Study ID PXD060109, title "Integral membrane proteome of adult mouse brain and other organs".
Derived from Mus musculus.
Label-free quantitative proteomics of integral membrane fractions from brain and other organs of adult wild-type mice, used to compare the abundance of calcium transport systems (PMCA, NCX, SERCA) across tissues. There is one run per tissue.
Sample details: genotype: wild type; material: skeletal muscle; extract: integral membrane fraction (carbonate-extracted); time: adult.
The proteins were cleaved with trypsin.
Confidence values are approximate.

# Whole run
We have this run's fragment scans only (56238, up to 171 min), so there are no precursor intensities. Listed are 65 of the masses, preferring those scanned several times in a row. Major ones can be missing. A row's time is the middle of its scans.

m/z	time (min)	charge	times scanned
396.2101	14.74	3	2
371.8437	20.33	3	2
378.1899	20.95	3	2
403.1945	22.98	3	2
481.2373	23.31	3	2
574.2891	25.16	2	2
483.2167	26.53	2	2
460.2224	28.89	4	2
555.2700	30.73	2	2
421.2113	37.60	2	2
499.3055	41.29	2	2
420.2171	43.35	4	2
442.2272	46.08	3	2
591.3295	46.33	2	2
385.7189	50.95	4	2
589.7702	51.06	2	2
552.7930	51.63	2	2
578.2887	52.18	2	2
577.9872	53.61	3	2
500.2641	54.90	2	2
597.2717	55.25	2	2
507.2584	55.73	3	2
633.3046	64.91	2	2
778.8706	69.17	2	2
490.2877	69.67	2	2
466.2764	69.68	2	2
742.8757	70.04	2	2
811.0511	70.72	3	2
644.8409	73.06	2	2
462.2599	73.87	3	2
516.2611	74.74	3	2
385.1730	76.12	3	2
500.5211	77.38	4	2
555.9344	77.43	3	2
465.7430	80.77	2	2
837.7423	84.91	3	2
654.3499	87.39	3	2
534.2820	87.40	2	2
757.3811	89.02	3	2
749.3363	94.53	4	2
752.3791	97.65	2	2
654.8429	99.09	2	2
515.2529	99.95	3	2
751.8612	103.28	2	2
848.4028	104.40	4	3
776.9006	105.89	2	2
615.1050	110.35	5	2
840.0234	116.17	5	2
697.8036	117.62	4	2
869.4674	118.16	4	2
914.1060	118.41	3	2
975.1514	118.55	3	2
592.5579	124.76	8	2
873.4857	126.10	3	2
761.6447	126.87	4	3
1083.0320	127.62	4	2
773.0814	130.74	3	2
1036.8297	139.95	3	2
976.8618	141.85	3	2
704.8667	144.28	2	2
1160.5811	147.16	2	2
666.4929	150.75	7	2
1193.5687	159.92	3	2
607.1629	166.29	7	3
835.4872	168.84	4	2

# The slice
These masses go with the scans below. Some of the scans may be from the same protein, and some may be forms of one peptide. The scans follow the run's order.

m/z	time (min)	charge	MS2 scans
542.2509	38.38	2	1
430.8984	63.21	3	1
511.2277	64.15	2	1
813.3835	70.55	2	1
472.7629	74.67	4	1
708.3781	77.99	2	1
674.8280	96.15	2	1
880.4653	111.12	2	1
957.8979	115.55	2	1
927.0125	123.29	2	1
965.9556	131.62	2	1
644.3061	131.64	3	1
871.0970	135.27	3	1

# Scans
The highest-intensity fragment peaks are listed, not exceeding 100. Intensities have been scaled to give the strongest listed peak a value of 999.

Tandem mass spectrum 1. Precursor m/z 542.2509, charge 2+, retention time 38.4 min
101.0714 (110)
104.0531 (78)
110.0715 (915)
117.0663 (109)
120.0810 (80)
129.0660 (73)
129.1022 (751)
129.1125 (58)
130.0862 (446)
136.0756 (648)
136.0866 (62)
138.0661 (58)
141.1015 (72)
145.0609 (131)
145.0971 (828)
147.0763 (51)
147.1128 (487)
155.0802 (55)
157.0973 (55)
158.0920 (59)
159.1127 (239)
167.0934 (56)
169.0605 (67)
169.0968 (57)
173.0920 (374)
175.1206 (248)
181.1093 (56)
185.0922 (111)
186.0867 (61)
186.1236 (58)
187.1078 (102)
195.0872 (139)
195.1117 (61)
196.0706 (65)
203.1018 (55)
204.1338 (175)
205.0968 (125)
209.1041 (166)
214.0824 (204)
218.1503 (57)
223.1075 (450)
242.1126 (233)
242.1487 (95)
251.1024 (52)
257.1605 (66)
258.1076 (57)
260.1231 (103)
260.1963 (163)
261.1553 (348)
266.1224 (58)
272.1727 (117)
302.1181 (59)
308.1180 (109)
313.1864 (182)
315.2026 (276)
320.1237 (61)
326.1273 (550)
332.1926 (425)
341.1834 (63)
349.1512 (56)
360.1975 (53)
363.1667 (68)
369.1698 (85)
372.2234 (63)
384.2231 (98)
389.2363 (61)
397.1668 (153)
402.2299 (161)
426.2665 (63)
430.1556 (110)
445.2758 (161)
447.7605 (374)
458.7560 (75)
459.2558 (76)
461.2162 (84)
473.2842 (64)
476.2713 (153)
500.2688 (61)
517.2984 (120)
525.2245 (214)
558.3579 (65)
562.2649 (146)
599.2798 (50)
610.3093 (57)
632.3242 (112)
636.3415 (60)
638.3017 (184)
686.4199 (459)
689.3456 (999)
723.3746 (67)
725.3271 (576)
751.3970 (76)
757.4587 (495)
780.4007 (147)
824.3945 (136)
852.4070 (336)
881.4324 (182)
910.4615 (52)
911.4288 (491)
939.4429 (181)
What it could be:
- GSSYGN(+0.98)QELK [98%]
Source protein: 1-acyl-sn-glycerol-3-phosphate acyltransferase gamma (Agpat3, Q9D517)
Fragment matches: y6 = 689.3456, y1-H2O = 129.1022, imm Y = 136.0756, y1 = 147.1128, y1-NH3 = 130.0862, y7 = 852.4070, b3-H2O = 214.0824, y8 = 939.4429, y2 = 260.1963, b2 = 145.0609, y4 = 517.2984, y5 = 632.3242, imm Q = 101.0714, int. GN(+0.98)QE = 430.1556, a2 = 117.0663, y8-H2O^2 = 461.2162, y4-NH3 = 500.2688, y3 = 389.2363

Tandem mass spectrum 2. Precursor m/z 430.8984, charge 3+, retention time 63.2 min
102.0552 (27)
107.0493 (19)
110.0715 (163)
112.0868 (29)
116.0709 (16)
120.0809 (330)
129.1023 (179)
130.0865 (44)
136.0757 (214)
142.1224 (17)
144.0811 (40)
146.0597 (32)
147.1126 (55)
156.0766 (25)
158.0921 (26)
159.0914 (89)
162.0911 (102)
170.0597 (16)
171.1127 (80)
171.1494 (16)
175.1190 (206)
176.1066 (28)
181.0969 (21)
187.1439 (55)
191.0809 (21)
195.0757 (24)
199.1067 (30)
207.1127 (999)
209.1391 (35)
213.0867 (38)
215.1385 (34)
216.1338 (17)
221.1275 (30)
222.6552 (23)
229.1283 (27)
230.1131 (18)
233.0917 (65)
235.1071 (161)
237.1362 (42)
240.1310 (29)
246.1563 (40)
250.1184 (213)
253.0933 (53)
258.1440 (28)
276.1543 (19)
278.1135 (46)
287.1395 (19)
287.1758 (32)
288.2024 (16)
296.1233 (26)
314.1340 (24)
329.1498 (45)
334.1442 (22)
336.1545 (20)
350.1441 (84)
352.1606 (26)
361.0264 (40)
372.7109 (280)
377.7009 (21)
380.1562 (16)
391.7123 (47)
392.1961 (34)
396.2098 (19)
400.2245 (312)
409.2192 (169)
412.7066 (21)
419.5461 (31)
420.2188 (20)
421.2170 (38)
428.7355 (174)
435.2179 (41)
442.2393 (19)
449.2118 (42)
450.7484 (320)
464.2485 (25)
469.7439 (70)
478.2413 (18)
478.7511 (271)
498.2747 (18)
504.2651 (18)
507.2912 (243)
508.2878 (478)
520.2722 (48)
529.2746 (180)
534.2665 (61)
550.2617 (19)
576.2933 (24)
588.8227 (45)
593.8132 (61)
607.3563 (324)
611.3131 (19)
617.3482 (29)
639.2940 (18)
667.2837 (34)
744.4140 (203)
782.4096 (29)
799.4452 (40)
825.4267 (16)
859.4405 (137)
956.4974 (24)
What it could be:
- NYITPEELRR [99%]
Source protein: Alpha-actinin-3 (Actn3, O88990)
Fragment matches: y7^2 = 450.7484, y6^2 = 400.2245, y8^2 = 507.2912, imm Y = 136.0757, a2 = 250.1184, y1 = 175.1190, y6-NH3^2 = 391.7123, b2 = 278.1135, y9^2 = 588.8227, y6 = 799.4452, y4^2 = 287.1758, y6-NH3 = 782.4096, imm R-NH3 = 112.0868, imm E = 102.0552, y1-NH3 = 158.0921, y3^2 = 222.6552, y7-NH3^2 = 442.2393
Likely co-fragmented peptide: SFTPDHVVYAR (3+), giving b2 = 235.1071, y2 = 246.1563, b3 = 336.1545, y3 = 409.2192, y4 = 508.2878, y5 = 607.3563, y6 = 744.4140, y7 = 859.4405, y8 = 956.4974

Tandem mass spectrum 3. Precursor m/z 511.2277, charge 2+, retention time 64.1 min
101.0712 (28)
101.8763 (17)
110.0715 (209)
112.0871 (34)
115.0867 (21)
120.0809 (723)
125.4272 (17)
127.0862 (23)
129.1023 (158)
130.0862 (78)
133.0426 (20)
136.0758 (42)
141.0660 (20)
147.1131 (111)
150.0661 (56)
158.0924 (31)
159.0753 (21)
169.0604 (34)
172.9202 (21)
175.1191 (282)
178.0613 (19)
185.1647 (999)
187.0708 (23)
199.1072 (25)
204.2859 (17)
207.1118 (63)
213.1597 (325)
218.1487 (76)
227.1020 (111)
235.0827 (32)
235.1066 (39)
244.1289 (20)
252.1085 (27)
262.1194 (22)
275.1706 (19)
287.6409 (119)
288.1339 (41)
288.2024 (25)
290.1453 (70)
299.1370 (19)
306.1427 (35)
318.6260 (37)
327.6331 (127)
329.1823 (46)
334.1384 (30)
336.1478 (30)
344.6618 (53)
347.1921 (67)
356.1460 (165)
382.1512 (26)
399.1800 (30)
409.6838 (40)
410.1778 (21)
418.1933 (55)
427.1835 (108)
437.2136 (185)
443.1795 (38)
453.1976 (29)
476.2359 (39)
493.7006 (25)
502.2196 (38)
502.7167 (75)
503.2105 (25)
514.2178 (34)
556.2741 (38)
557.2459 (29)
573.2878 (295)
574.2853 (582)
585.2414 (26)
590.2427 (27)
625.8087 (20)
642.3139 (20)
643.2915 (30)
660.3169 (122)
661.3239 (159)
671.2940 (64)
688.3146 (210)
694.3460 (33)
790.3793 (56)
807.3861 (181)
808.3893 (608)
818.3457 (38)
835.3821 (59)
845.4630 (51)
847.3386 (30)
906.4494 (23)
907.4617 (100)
What it could be:
- (+27.99)-ASFNHFDR [70%]
- AS(+27.99)FNHFDR [15%]
Source protein: Alpha-actinin-3 (Actn3, O88990) (or a close relative)
Fragment matches for the first candidate: imm F = 120.0809, y1 = 175.1191, y5 = 688.3146, imm H = 110.0715, y3 = 437.2136, y4^2 = 287.6409, precursor-NH3^2 = 502.7167, y2 = 290.1453, y5-NH3 = 671.2940, y6 = 835.3821, y6^2 = 418.1933, y5^2 = 344.6618, y6-NH3^2 = 409.6838, precursor-H2O^2 = 502.2196, a3 = 306.1427, imm R-NH3 = 112.0871, b2-H2O = 169.0604, y1-NH3 = 158.0924, y5-NH3^2 = 336.1478, int. FNH = 399.1800, b7 = 847.3386, b3 = 334.1384, y4-NH3 = 557.2459, y7-NH3^2 = 453.1976, b5 = 585.2414, b2 = 187.0708, a2 = 159.0753

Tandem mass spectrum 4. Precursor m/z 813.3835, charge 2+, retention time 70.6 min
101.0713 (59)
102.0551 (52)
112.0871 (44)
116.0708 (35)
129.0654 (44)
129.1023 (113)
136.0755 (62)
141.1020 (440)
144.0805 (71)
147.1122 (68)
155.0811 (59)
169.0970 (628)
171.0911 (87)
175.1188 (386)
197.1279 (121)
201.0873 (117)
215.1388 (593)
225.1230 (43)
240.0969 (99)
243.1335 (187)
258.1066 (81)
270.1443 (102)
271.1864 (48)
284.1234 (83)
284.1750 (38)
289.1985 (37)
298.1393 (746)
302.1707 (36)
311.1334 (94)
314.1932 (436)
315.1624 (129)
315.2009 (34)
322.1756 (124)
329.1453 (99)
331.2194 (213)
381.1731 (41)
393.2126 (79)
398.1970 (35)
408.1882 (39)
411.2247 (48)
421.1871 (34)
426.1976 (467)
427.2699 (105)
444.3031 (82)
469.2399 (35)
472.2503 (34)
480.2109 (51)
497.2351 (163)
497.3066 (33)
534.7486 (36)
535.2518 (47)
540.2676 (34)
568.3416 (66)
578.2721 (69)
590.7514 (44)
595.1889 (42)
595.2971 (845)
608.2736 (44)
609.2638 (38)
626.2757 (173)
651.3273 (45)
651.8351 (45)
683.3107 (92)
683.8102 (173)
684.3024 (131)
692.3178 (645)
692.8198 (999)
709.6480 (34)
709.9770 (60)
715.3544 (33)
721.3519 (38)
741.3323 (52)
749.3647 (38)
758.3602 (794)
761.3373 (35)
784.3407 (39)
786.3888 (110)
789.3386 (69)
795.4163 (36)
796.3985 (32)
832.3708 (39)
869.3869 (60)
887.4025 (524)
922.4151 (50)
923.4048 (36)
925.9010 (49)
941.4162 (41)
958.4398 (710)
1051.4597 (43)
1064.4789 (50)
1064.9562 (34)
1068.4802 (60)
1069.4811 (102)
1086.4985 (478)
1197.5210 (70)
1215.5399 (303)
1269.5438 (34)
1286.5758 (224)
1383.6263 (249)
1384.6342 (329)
What it could be:
- ELPAEQAEYC(+47.98)IRR [90%]
Source protein: Alpha-actinin-3 (Actn3, O88990)
Fragment matches: y11^2 M+1 = 692.8198, y4 = 595.2971, y5 = 758.3602, int. PAE = 298.1393, y7 = 958.4398, y11^2 = 692.3178, int. PA = 169.0970, a2 = 215.1388, y6 = 887.4025, y8 = 1086.4985, int. PAEQ = 426.1976, int. PA-CO = 141.1020, y2-NH3 = 314.1932, y1 = 175.1188, y11 M+1 = 1384.6342, y9 = 1215.5399, y11 = 1383.6263, y10 = 1286.5758, y2 = 331.2194, b2 = 243.1335, int. PAEQAE = 626.2757, y11-NH3^2 = 683.8102, int. PAEQA = 497.2351, b3-H2O = 322.1756, int. AE = 201.0873, y8-NH3 = 1069.4811, int. EQ-H2O = 240.0969, int. AEQ = 329.1453, int. AEQ-H2O = 311.1334, y11-H2O^2 = 683.3107, y3 = 444.3031, int. EQ = 258.1066, b4-H2O = 393.2126, y9-H2O = 1197.5210, y4-NH3 = 578.2721, imm Y = 136.0755, y6-H2O = 869.3869, y8-H2O = 1068.4802, imm Q = 101.0713, y5-NH3 = 741.3323, a1 = 102.0551, b4 = 411.2247, y8-H2O^2 M+1 = 535.2518, y9^2 = 608.2736, imm R-NH3 = 112.0871, b2-H2O = 225.1230, y7-NH3 = 941.4162, b7-H2O = 721.3519, y8-H2O^2 = 534.7486, int. C(+47.98)IR = 421.1871, y10-NH3 = 1269.5438, b5 = 540.2676

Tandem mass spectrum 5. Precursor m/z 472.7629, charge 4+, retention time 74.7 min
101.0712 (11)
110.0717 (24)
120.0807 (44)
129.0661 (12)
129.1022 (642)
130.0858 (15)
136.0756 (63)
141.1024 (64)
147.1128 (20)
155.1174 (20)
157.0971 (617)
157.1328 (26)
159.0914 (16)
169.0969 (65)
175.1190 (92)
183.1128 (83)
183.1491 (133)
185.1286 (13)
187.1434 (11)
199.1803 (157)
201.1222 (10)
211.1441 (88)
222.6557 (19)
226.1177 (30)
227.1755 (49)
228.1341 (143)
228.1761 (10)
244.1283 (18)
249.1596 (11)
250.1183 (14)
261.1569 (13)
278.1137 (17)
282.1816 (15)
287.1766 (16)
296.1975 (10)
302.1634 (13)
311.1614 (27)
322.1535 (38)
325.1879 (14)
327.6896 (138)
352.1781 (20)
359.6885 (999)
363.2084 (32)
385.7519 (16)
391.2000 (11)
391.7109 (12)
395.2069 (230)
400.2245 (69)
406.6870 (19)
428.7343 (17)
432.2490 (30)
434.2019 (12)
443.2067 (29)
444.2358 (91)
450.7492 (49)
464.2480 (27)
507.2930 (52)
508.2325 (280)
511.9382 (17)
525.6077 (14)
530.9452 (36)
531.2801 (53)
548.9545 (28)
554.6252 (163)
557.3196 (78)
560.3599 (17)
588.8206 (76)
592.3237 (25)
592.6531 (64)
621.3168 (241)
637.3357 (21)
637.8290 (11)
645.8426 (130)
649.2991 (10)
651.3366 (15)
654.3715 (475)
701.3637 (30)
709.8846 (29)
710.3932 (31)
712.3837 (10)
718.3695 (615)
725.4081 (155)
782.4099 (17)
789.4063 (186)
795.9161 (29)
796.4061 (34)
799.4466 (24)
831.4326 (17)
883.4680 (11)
Against scan 2, the neutral mass is about 597.35 Da heavier. Recurring here: scan 2's y1, y3^2, y4^2, y6, y6^2, y7^2, y8^2 and y9^2.
What it could be:
- ILAGDKNYITPEELRR [99%]
Source protein: Alpha-actinin-3 (Actn3, O88990)
Fragment matches: y14^3 = 554.6252, a2 = 199.1803, y10^2 = 645.8426, y1 = 175.1190, y9^2 = 588.8206, y6^2 = 400.2245, imm Y = 136.0756, y13^3 M+1 = 531.2801, y8^2 = 507.2930, y7^2 = 450.7492, b2 = 227.1755, y13^3 = 530.9452, y11^2 = 709.8846, y13^2 = 795.9161, y15^3 = 592.3237, y6 = 799.4466, y10-NH3^2 = 637.3357, y3^2 = 222.6557, y6-NH3 = 782.4099, y12^3 = 511.9382, y14^2 = 831.4326, y4^2 = 287.1766, y6-NH3^2 = 391.7109, y7-NH3 = 883.4680, b2 M+1 = 228.1761

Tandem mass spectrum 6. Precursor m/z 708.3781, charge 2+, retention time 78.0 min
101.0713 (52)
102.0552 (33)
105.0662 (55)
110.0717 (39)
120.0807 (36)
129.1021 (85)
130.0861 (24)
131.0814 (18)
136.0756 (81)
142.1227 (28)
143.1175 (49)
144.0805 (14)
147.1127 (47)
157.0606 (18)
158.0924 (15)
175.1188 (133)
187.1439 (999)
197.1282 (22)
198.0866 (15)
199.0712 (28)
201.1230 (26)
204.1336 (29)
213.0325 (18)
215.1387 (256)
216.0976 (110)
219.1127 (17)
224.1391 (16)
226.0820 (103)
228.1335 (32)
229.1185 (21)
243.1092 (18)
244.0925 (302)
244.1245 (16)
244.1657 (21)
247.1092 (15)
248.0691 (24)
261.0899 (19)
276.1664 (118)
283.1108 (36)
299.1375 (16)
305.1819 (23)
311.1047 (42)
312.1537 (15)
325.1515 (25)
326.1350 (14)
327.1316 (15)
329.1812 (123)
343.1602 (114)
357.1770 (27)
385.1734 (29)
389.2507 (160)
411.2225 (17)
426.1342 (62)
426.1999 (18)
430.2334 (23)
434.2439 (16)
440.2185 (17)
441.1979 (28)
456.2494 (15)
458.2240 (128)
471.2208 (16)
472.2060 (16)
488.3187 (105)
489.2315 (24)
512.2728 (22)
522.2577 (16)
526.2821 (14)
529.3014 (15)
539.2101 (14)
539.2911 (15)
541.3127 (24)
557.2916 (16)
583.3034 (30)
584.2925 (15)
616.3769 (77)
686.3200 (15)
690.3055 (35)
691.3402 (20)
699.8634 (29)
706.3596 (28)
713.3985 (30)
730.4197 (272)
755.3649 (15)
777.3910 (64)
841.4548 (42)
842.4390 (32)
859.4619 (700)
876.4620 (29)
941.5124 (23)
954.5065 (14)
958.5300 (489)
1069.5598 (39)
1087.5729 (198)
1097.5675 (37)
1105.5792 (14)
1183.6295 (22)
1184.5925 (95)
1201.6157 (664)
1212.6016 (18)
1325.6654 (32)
What it could be:
- TINEVENQVLTR [99%]
Source protein: Alpha-actinin-3 (Actn3, O88990)
Fragment matches: a2 = 187.1439, y7 = 859.4619, y10 = 1201.6157, y8 = 958.5300, int. NE = 244.0925, y6 = 730.4197, b2 = 215.1387, y9 = 1087.5729, y3 = 389.2507, y1 = 175.1188, b4 = 458.2240, b3 = 329.1812, y2 = 276.1664, int. NEV = 343.1602, int. NE-CO = 216.0976, y4 = 488.3187, int. NE-H2O = 226.0820, y10-NH3 = 1184.5925, y5 = 616.3769, imm Q = 101.0713, y7-H2O = 841.4548, y9-H2O = 1069.5598, imm E = 102.0552, int. IN = 228.1335, y7-NH3 = 842.4390, y6-NH3 = 713.3985, precursor-NH3^2 = 699.8634, b4-NH3 = 441.1979, int. INE = 357.1770, int. EV-CO = 201.1230, int. NEV-H2O = 325.1515, y7^2 = 430.2334, y8-NH3 = 941.5124, b2-H2O = 197.1282, int. EV = 229.1185, int. NQ = 243.1092, b5 = 557.2916, int. VENQ = 471.2208, int. NEVE = 472.2060, b3-NH3 = 312.1537, a5 = 529.3014, y1-NH3 = 158.0924

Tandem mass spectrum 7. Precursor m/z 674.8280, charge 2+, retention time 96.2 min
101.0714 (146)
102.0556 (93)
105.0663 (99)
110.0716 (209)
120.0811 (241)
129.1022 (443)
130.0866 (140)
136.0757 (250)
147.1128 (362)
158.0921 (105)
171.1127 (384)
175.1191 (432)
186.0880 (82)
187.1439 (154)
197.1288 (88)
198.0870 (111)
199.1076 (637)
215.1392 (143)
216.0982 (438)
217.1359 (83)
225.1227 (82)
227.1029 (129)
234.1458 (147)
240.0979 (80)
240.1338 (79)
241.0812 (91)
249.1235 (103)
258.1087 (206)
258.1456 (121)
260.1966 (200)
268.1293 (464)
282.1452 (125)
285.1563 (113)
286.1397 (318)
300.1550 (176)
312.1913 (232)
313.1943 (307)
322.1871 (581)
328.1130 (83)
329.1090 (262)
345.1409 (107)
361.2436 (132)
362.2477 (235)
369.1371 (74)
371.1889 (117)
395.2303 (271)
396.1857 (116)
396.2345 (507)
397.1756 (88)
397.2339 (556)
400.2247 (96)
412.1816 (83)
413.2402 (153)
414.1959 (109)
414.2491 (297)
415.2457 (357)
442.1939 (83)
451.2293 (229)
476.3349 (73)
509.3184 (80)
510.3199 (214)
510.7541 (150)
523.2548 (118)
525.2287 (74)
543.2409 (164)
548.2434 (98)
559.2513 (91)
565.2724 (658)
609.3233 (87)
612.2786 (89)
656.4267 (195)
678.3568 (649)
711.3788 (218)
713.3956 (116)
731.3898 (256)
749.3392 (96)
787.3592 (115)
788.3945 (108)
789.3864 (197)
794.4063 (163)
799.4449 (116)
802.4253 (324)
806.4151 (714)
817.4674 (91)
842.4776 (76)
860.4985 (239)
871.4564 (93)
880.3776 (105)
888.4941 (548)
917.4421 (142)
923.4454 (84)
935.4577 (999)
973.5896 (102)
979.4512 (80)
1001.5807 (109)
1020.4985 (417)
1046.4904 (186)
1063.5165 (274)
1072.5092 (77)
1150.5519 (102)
What it could be:
- (+27.99)-GLSQEQLNEFR [90%]
Source protein: Alpha-actinin-3 (Actn3, O88990)
Fragment matches: y7 = 935.4577, y6 = 806.4151, y4 = 565.2724, y5 = 678.3568, b2 = 199.1076, y2 = 322.1871, b3-H2O = 268.1293, y1 = 175.1191, a2 = 171.1127, b3 = 286.1397, y8 = 1063.5165, imm F = 120.0811, y3 = 451.2293, y6-NH3 = 789.3864, y8-NH3 = 1046.4904, b5 = 543.2409, imm Q = 101.0714, y7-H2O = 917.4421, a3 = 258.1456, y8-H2O^2 = 523.2548, b4-H2O = 396.1857, b4 = 414.1959, int. SQE = 345.1409, y1-NH3 = 158.0921, y9 = 1150.5519, y4-NH3 = 548.2434, imm E = 102.0556, b4-NH3 = 397.1756, b5-H2O = 525.2287

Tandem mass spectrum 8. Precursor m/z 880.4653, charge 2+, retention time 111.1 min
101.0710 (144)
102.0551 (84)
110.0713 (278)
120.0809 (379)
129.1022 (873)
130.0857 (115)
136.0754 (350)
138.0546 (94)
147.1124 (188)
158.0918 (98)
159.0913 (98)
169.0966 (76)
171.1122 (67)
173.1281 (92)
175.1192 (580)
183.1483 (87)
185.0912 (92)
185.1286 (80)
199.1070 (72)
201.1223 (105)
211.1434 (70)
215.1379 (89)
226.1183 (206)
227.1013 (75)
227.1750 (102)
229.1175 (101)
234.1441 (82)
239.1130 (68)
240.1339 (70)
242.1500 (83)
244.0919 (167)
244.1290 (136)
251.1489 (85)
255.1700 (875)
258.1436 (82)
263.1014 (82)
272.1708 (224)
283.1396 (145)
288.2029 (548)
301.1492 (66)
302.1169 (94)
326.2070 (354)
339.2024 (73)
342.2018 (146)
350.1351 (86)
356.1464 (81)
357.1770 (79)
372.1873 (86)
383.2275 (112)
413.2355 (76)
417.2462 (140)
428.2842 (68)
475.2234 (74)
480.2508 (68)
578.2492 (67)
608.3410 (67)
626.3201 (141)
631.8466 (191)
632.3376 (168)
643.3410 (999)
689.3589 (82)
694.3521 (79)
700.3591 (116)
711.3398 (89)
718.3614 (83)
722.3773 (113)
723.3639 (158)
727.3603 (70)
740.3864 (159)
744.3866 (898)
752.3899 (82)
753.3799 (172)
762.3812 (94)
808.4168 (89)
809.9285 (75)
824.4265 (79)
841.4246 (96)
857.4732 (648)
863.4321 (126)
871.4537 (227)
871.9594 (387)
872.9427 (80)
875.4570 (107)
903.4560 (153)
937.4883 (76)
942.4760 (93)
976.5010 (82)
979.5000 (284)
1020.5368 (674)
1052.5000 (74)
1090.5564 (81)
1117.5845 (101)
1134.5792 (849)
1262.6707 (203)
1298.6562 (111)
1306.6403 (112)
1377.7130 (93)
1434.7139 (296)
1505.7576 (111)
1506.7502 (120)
What it could be:
- (+27.99)-ILAGDKNYITPEELR [90%]
Source protein: Alpha-actinin-3 (Actn3, O88990)
Fragment matches: y5 = 643.3410, y6 = 744.3866, b2 = 255.1700, y9 = 1134.5792, y8 = 1020.5368, y7 = 857.4732, y1 = 175.1192, y2 = 288.2029, precursor-NH3^2 = 871.9594, b3 = 326.2070, imm Y = 136.0754, y12 = 1434.7139, precursor-H2O^2 = 871.4537, y10 = 1262.6707, y10^2 = 631.8466, y13^2 = 753.3799, int. AGD = 244.0919, b7 = 740.3864, b7-NH3 = 723.3639, b8 = 903.4560, y5-NH3 = 626.3201, y3 = 417.2462, int. DK = 244.1290, y13 M+1 = 1506.7502, b7-H2O = 722.3773, b4 = 383.2275, y13 = 1505.7576, a8 = 875.4570, a2 = 227.1750, b10 = 1117.5845, y1-NH3 = 158.0918, y11 = 1377.7130, int. IT = 215.1379, int. AGDK = 372.1873, imm E = 102.0551, int. LAG = 242.1500, y11^2 = 689.3589, int. PEE = 356.1464, int. LA = 185.1286, int. LAGD = 357.1770, int. PE = 227.1013, y14^2 = 809.9285, int. TP = 199.1070, y6-NH3 = 727.3603, b5-H2O = 480.2508, int. TP-CO = 171.1122, b6-H2O = 608.3410, int. GDK = 301.1492

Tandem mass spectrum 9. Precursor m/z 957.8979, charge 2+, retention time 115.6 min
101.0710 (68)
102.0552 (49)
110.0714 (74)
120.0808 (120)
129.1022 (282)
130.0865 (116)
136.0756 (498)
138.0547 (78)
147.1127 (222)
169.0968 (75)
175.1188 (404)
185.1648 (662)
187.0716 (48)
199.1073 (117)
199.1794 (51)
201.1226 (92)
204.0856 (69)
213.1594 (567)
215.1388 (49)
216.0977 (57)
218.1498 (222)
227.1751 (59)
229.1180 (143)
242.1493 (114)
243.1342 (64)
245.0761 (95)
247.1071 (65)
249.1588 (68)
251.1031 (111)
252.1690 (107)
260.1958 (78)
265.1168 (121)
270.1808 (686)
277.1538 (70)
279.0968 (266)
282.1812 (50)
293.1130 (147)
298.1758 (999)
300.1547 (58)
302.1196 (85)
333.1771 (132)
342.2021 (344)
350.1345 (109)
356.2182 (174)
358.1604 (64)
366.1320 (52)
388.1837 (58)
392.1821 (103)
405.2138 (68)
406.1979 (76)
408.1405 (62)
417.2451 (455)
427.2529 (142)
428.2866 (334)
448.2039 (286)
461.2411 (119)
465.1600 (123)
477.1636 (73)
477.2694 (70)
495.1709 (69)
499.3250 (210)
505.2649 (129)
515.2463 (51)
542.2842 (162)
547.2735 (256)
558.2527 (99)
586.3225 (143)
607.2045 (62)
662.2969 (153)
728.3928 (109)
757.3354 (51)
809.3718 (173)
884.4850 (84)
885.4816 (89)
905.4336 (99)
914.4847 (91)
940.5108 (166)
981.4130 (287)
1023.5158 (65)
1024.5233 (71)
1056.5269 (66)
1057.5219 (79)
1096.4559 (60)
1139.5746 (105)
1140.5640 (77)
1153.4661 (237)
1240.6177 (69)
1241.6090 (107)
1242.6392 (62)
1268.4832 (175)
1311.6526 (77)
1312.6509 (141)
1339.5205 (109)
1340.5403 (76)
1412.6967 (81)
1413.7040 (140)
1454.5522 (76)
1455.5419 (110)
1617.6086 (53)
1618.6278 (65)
What it could be:
- (+27.99)-LGVYDADGDGDFDVDDAK [85%]
- something unlisted [15%]
Source protein: Aspartyl/asparaginyl beta-hydroxylase (Asph, Q8BSY0)
Fragment matches: b3 = 298.1758, a3 = 270.1808, imm Y = 136.0756, y9 = 981.4130, y4 = 448.2039, y1-H2O = 129.1022, y5 = 547.2735, y11 = 1153.4661, y1 = 147.1127, y2 = 218.1498, y12 = 1268.4832, y7 = 809.3718, y6 = 662.2969, y3 = 333.1771, int. YDAD = 465.1600, imm F = 120.0808, b4 = 461.2411, b2 = 199.1073, y1-NH3 = 130.0865, y13 = 1339.5205, int. YDA = 350.1345, b5-H2O = 558.2527, y2-NH3 = 201.1226, y14 = 1454.5522, y10 = 1096.4559, y15 = 1617.6086

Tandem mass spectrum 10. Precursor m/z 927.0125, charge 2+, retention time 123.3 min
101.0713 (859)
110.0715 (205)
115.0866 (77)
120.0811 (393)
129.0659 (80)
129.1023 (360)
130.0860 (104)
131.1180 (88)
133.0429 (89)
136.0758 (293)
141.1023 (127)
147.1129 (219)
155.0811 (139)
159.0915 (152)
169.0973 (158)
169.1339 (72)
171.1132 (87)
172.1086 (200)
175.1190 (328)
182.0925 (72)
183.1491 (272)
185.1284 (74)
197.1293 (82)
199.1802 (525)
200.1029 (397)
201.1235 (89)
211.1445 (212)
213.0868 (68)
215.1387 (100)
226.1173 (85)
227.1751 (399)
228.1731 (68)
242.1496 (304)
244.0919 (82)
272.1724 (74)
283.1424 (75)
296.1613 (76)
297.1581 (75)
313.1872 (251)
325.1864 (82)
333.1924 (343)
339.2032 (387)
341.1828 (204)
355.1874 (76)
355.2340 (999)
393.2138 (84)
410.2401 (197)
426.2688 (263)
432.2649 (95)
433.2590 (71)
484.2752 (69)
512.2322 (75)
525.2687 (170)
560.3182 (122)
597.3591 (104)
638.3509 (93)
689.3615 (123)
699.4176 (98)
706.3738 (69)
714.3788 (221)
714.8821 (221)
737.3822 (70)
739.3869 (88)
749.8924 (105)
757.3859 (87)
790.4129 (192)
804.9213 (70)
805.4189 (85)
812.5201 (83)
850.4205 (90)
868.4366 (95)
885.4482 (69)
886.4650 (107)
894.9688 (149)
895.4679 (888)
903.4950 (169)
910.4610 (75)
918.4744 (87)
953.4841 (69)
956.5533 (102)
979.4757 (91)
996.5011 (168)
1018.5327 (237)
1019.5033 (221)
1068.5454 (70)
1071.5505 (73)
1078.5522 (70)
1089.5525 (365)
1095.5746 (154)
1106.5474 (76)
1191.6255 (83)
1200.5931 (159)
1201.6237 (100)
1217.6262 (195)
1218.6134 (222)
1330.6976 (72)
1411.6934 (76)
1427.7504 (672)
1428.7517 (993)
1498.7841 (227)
What it could be:
- LLQAPLQADLTEQVWK [99%]
Source protein: Scavenger receptor class A member 5 (Scara5, Q8K299)
Fragment matches: b3 = 355.2340, y12 M+1 = 1428.7517, imm Q = 101.0713, y12 = 1427.7504, a2 = 199.1802, b2 = 227.1751, int. PLQ = 339.2032, y9 = 1089.5525, y1-H2O = 129.1023, y2 = 333.1924, b4 = 426.2688, int. LQA = 313.1872, y8 = 1018.5327, y13 = 1498.7841, y12^2 M+1 = 714.8821, y12^2 = 714.3788, y1 = 147.1129, int. LQAP = 410.2401, y10 = 1217.6262, y6 = 790.4129, int. PLQAD = 525.2687, y7 = 903.4950, y10-NH3 = 1200.5931, imm W = 159.0915, y5 = 689.3615, y4 = 560.3182, y7-NH3 = 886.4650, y13^2 = 749.8924, y1-NH3 = 130.0860, y3 = 432.2649, int. PLQADL = 638.3509, y14-NH3^2 = 805.4189, int. QAP = 297.1581, y9-H2O = 1071.5505, y11 = 1330.6976, y14-H2O^2 = 804.9213

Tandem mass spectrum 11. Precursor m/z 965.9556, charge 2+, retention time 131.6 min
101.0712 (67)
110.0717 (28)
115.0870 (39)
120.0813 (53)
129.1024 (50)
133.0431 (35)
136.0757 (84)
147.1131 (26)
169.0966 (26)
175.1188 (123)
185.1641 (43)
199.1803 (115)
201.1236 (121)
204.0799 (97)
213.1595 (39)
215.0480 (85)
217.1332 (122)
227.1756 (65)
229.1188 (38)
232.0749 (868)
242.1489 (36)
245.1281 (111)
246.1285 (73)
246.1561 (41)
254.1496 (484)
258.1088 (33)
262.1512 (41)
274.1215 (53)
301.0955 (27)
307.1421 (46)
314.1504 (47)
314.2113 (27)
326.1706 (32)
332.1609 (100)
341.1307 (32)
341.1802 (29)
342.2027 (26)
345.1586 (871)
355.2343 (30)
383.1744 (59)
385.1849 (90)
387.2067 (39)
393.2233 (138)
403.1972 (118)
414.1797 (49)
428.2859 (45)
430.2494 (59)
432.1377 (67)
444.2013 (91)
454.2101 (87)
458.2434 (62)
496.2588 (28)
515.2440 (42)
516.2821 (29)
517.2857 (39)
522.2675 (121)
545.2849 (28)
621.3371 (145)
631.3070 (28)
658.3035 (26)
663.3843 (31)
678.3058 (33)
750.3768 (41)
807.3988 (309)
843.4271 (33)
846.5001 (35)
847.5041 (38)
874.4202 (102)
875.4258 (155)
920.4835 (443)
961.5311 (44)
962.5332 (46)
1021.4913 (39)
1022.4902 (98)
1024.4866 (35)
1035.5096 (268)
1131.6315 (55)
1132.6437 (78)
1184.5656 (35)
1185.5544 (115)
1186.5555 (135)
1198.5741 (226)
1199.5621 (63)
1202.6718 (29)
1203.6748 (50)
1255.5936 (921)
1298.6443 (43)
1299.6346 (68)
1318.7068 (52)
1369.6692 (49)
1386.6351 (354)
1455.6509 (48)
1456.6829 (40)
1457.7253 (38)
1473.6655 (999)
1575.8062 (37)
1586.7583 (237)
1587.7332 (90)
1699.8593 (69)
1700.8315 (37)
What it could be:
- AC(+57.02)LISMGYDLGEVEFAR [99%]
Source protein: Alpha-actinin-3 (Actn3, O88990)
Fragment matches: y13 = 1473.6655, y11 = 1255.5936, b3 = 345.1586, b2 = 232.0749, y8 = 920.4835, y12 = 1386.6351, y7 = 807.3988, y9 = 1035.5096, y14 = 1586.7583, y10 = 1198.5741, y5 = 621.3371, y3 = 393.2233, y1 = 175.1188, y4 = 522.2675, int. IS = 201.1236, int. LI-CO = 199.1803, int. ISM = 332.1609, a2 = 204.0799, imm Y = 136.0757, int. C(+57.02)L-CO = 246.1285, int. LI = 227.1756, b4 = 458.2434, a4 = 430.2494, imm F = 120.0813, int. C(+57.02)L = 274.1215, y13-H2O = 1455.6509, int. ISM-H2O = 314.1504, y2 = 246.1561, y6 = 750.3768, int. C(+57.02)LI = 387.2067, imm C(cam) = 133.0431, b6-H2O = 658.3035
Likely co-fragmented peptide: DIPFSAIYFPVYAHC(+57.02)K (2+), giving y1 = 147.1131, b2 = 229.1188, y2 = 307.1421, b3 = 326.1706, y3 = 444.2013, b6 = 631.3070, y5 = 678.3058, y7 = 874.4202, y8 = 1021.4913

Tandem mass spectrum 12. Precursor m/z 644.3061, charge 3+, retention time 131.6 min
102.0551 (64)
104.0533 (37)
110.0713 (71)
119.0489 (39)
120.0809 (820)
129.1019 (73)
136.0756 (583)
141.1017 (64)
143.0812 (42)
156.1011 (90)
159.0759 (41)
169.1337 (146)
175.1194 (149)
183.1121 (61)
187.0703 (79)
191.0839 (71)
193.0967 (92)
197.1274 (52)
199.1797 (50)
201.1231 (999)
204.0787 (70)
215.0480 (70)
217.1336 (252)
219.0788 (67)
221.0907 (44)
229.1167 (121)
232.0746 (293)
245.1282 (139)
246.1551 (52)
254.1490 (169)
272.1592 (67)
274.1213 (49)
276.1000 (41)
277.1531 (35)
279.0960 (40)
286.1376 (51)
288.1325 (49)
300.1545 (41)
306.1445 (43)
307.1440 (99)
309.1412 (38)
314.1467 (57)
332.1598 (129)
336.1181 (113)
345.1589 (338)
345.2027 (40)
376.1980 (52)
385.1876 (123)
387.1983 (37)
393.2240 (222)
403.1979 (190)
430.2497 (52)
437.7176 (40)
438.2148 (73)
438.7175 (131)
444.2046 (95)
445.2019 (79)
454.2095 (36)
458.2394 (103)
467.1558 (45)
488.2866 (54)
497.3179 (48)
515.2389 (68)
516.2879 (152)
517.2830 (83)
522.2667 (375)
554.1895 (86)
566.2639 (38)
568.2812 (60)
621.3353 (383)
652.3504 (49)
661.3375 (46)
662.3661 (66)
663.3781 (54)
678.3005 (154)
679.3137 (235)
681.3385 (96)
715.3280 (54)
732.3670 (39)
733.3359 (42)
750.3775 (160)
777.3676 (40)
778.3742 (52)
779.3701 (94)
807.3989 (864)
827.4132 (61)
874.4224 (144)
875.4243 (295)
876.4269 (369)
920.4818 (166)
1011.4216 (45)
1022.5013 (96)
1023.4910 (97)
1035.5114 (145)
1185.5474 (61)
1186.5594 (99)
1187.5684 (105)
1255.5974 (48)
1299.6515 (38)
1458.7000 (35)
The same neutral mass as scan 11, at another charge and at about the same time. The peaks in common include that scan's y3, y4, y5, y6, y7, y8, y9 and y11.
What it could be:
- AC(+57.02)LISMGYDLGEVEFAR [99%]
Source protein: Alpha-actinin-3 (Actn3, O88990)
Fragment matches: int. IS = 201.1231, y7 = 807.3989, imm F = 120.0809, imm Y = 136.0756, y5 = 621.3353, y4 = 522.2667, b3 = 345.1589, b2 = 232.0746, y3 = 393.2240, y8 = 920.4818, y6 = 750.3775, y1 = 175.1194, y9 = 1035.5114, int. GYD = 336.1181, b4 = 458.2394, int. GY-CO = 193.0967, int. GE = 187.0703, int. SM-CO = 191.0839, a2 = 204.0787, int. SM = 219.0788, imm E = 102.0551, int. IS-H2O = 183.1121, b7-H2O = 715.3280, y2 = 246.1551, a4 = 430.2497, y3-NH3 = 376.1980, int. DLG = 286.1376, int. C(+57.02)L = 274.1213, y11 = 1255.5974, int. MGYD = 467.1558, b9 = 1011.4216, int. GY = 221.0907, b7 = 733.3359, int. LGE = 300.1545, int. SMG = 276.1000, int. GE-CO = 159.0759, int. YD = 279.0960, y6-H2O = 732.3670, imm M = 104.0533
Likely co-fragmented peptide: DIPFSAIYFPVYAHC(+57.02)K (3+), giving b2 = 229.1167, y2 = 307.1440, y3 = 444.2046, y4 = 515.2389, y5 = 678.3005, y6 = 777.3676, y7 = 874.4224

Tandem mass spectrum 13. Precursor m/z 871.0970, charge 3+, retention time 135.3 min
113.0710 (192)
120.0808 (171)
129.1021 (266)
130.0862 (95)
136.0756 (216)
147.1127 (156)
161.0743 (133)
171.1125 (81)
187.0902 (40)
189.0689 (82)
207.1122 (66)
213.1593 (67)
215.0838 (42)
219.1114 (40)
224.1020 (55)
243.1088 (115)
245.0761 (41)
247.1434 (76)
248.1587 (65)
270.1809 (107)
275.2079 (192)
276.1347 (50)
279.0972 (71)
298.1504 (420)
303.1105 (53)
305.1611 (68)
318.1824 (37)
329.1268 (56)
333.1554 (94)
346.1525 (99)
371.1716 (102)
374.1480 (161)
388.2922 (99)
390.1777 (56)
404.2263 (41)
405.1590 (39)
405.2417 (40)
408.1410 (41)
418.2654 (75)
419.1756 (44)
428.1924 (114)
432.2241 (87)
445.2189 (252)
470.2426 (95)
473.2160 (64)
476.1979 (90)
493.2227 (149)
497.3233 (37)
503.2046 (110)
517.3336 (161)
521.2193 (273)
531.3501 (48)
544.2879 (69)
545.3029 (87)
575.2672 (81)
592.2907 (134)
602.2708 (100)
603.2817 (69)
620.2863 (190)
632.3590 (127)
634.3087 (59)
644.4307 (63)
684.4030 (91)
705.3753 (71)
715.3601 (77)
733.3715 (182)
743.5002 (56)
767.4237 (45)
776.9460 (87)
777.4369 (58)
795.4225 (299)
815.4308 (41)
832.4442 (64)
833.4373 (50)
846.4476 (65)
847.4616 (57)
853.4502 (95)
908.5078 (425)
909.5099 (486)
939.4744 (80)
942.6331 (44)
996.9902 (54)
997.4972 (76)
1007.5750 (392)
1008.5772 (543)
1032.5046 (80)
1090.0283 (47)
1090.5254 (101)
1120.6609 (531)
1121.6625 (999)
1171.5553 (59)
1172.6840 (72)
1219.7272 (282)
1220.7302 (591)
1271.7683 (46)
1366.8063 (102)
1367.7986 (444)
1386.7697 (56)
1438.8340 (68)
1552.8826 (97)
What it could be:
- LGVYDADGDGDFDVDDAKVLLGLTK [90%]
Source protein: a variant or close relative of Aspartyl/asparaginyl beta-hydroxylase (Asph, Q8BSY0)
Fragment matches: y1-H2O = 129.1021, imm Y = 136.0756, imm F = 120.0808, y1 = 147.1127, b3 = 270.1809, y21^2 M+1 = 1090.5254, y16^2 = 853.4502, y1-NH3 = 130.0862, b2 = 171.1125, y18^2 = 939.4744, y20^2 = 1032.5046, y19^2 M+1 = 997.4972, y4 = 418.2654, y11 = 1172.6840, y2 = 248.1587, y6 = 644.4307, y22^2 = 1171.5553, y7 = 743.5002, y13 = 1386.7697, y19^2 = 996.9902, y5 = 531.3501, y21^2 = 1090.0283, y12 = 1271.7683, y14^2 = 767.4237, y9 = 942.6331
Likely co-fragmented peptide: GMGGAFVLVLYDEIKK (2+), giving b2 = 189.0689, y2 = 275.2079, b4 = 303.1105, b5 = 374.1480, y3 = 388.2922, y4 = 517.3336, b6 = 521.2193, b7 = 620.2863, y5 = 632.3590, b8 = 733.3715, y6 = 795.4225, y7 = 908.5078, y8 = 1007.5750, y9 = 1120.6609, y10 = 1219.7272

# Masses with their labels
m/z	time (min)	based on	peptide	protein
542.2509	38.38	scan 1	GSSYGN(+0.98)QELK	Agpat3
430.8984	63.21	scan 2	NYITPEELRR	Actn3
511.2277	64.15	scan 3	(+27.99)-ASFNHFDR (site uncertain)	Actn3 (or a close relative)
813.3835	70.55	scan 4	ELPAEQAEYC(+47.98)IRR	Actn3
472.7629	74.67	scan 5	ILAGDKNYITPEELRR	Actn3
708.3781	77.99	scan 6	TINEVENQVLTR	Actn3
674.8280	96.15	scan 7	(+27.99)-GLSQEQLNEFR	Actn3
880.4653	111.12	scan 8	(+27.99)-ILAGDKNYITPEELR	Actn3
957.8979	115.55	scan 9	(+27.99)-LGVYDADGDGDFDVDDAK	Asph
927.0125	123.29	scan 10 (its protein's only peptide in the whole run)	LLQAPLQADLTEQVWK	Scara5 (rests on one peptide)
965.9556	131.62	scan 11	AC(+57.02)LISMGYDLGEVEFAR	Actn3
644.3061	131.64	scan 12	AC(+57.02)LISMGYDLGEVEFAR	Actn3
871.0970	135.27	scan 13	LGVYDADGDGDFDVDDAKVLLGLTK	a variant or close relative of Asph

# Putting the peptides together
- Scans 2, 3, 4, 5, 6, 7, 8, 11 and 12: 8 peptides of Alpha-actinin-3 (Actn3, O88990). These scans cover residues 740-751, 755-773, 786-802 and 843-871 of its 900 residues. 1 of the peptides could also come from a close relative.
- Scans 9 and 13: 2 peptides of Aspartyl/asparaginyl beta-hydroxylase (Asph, Q8BSY0) or of its close relatives.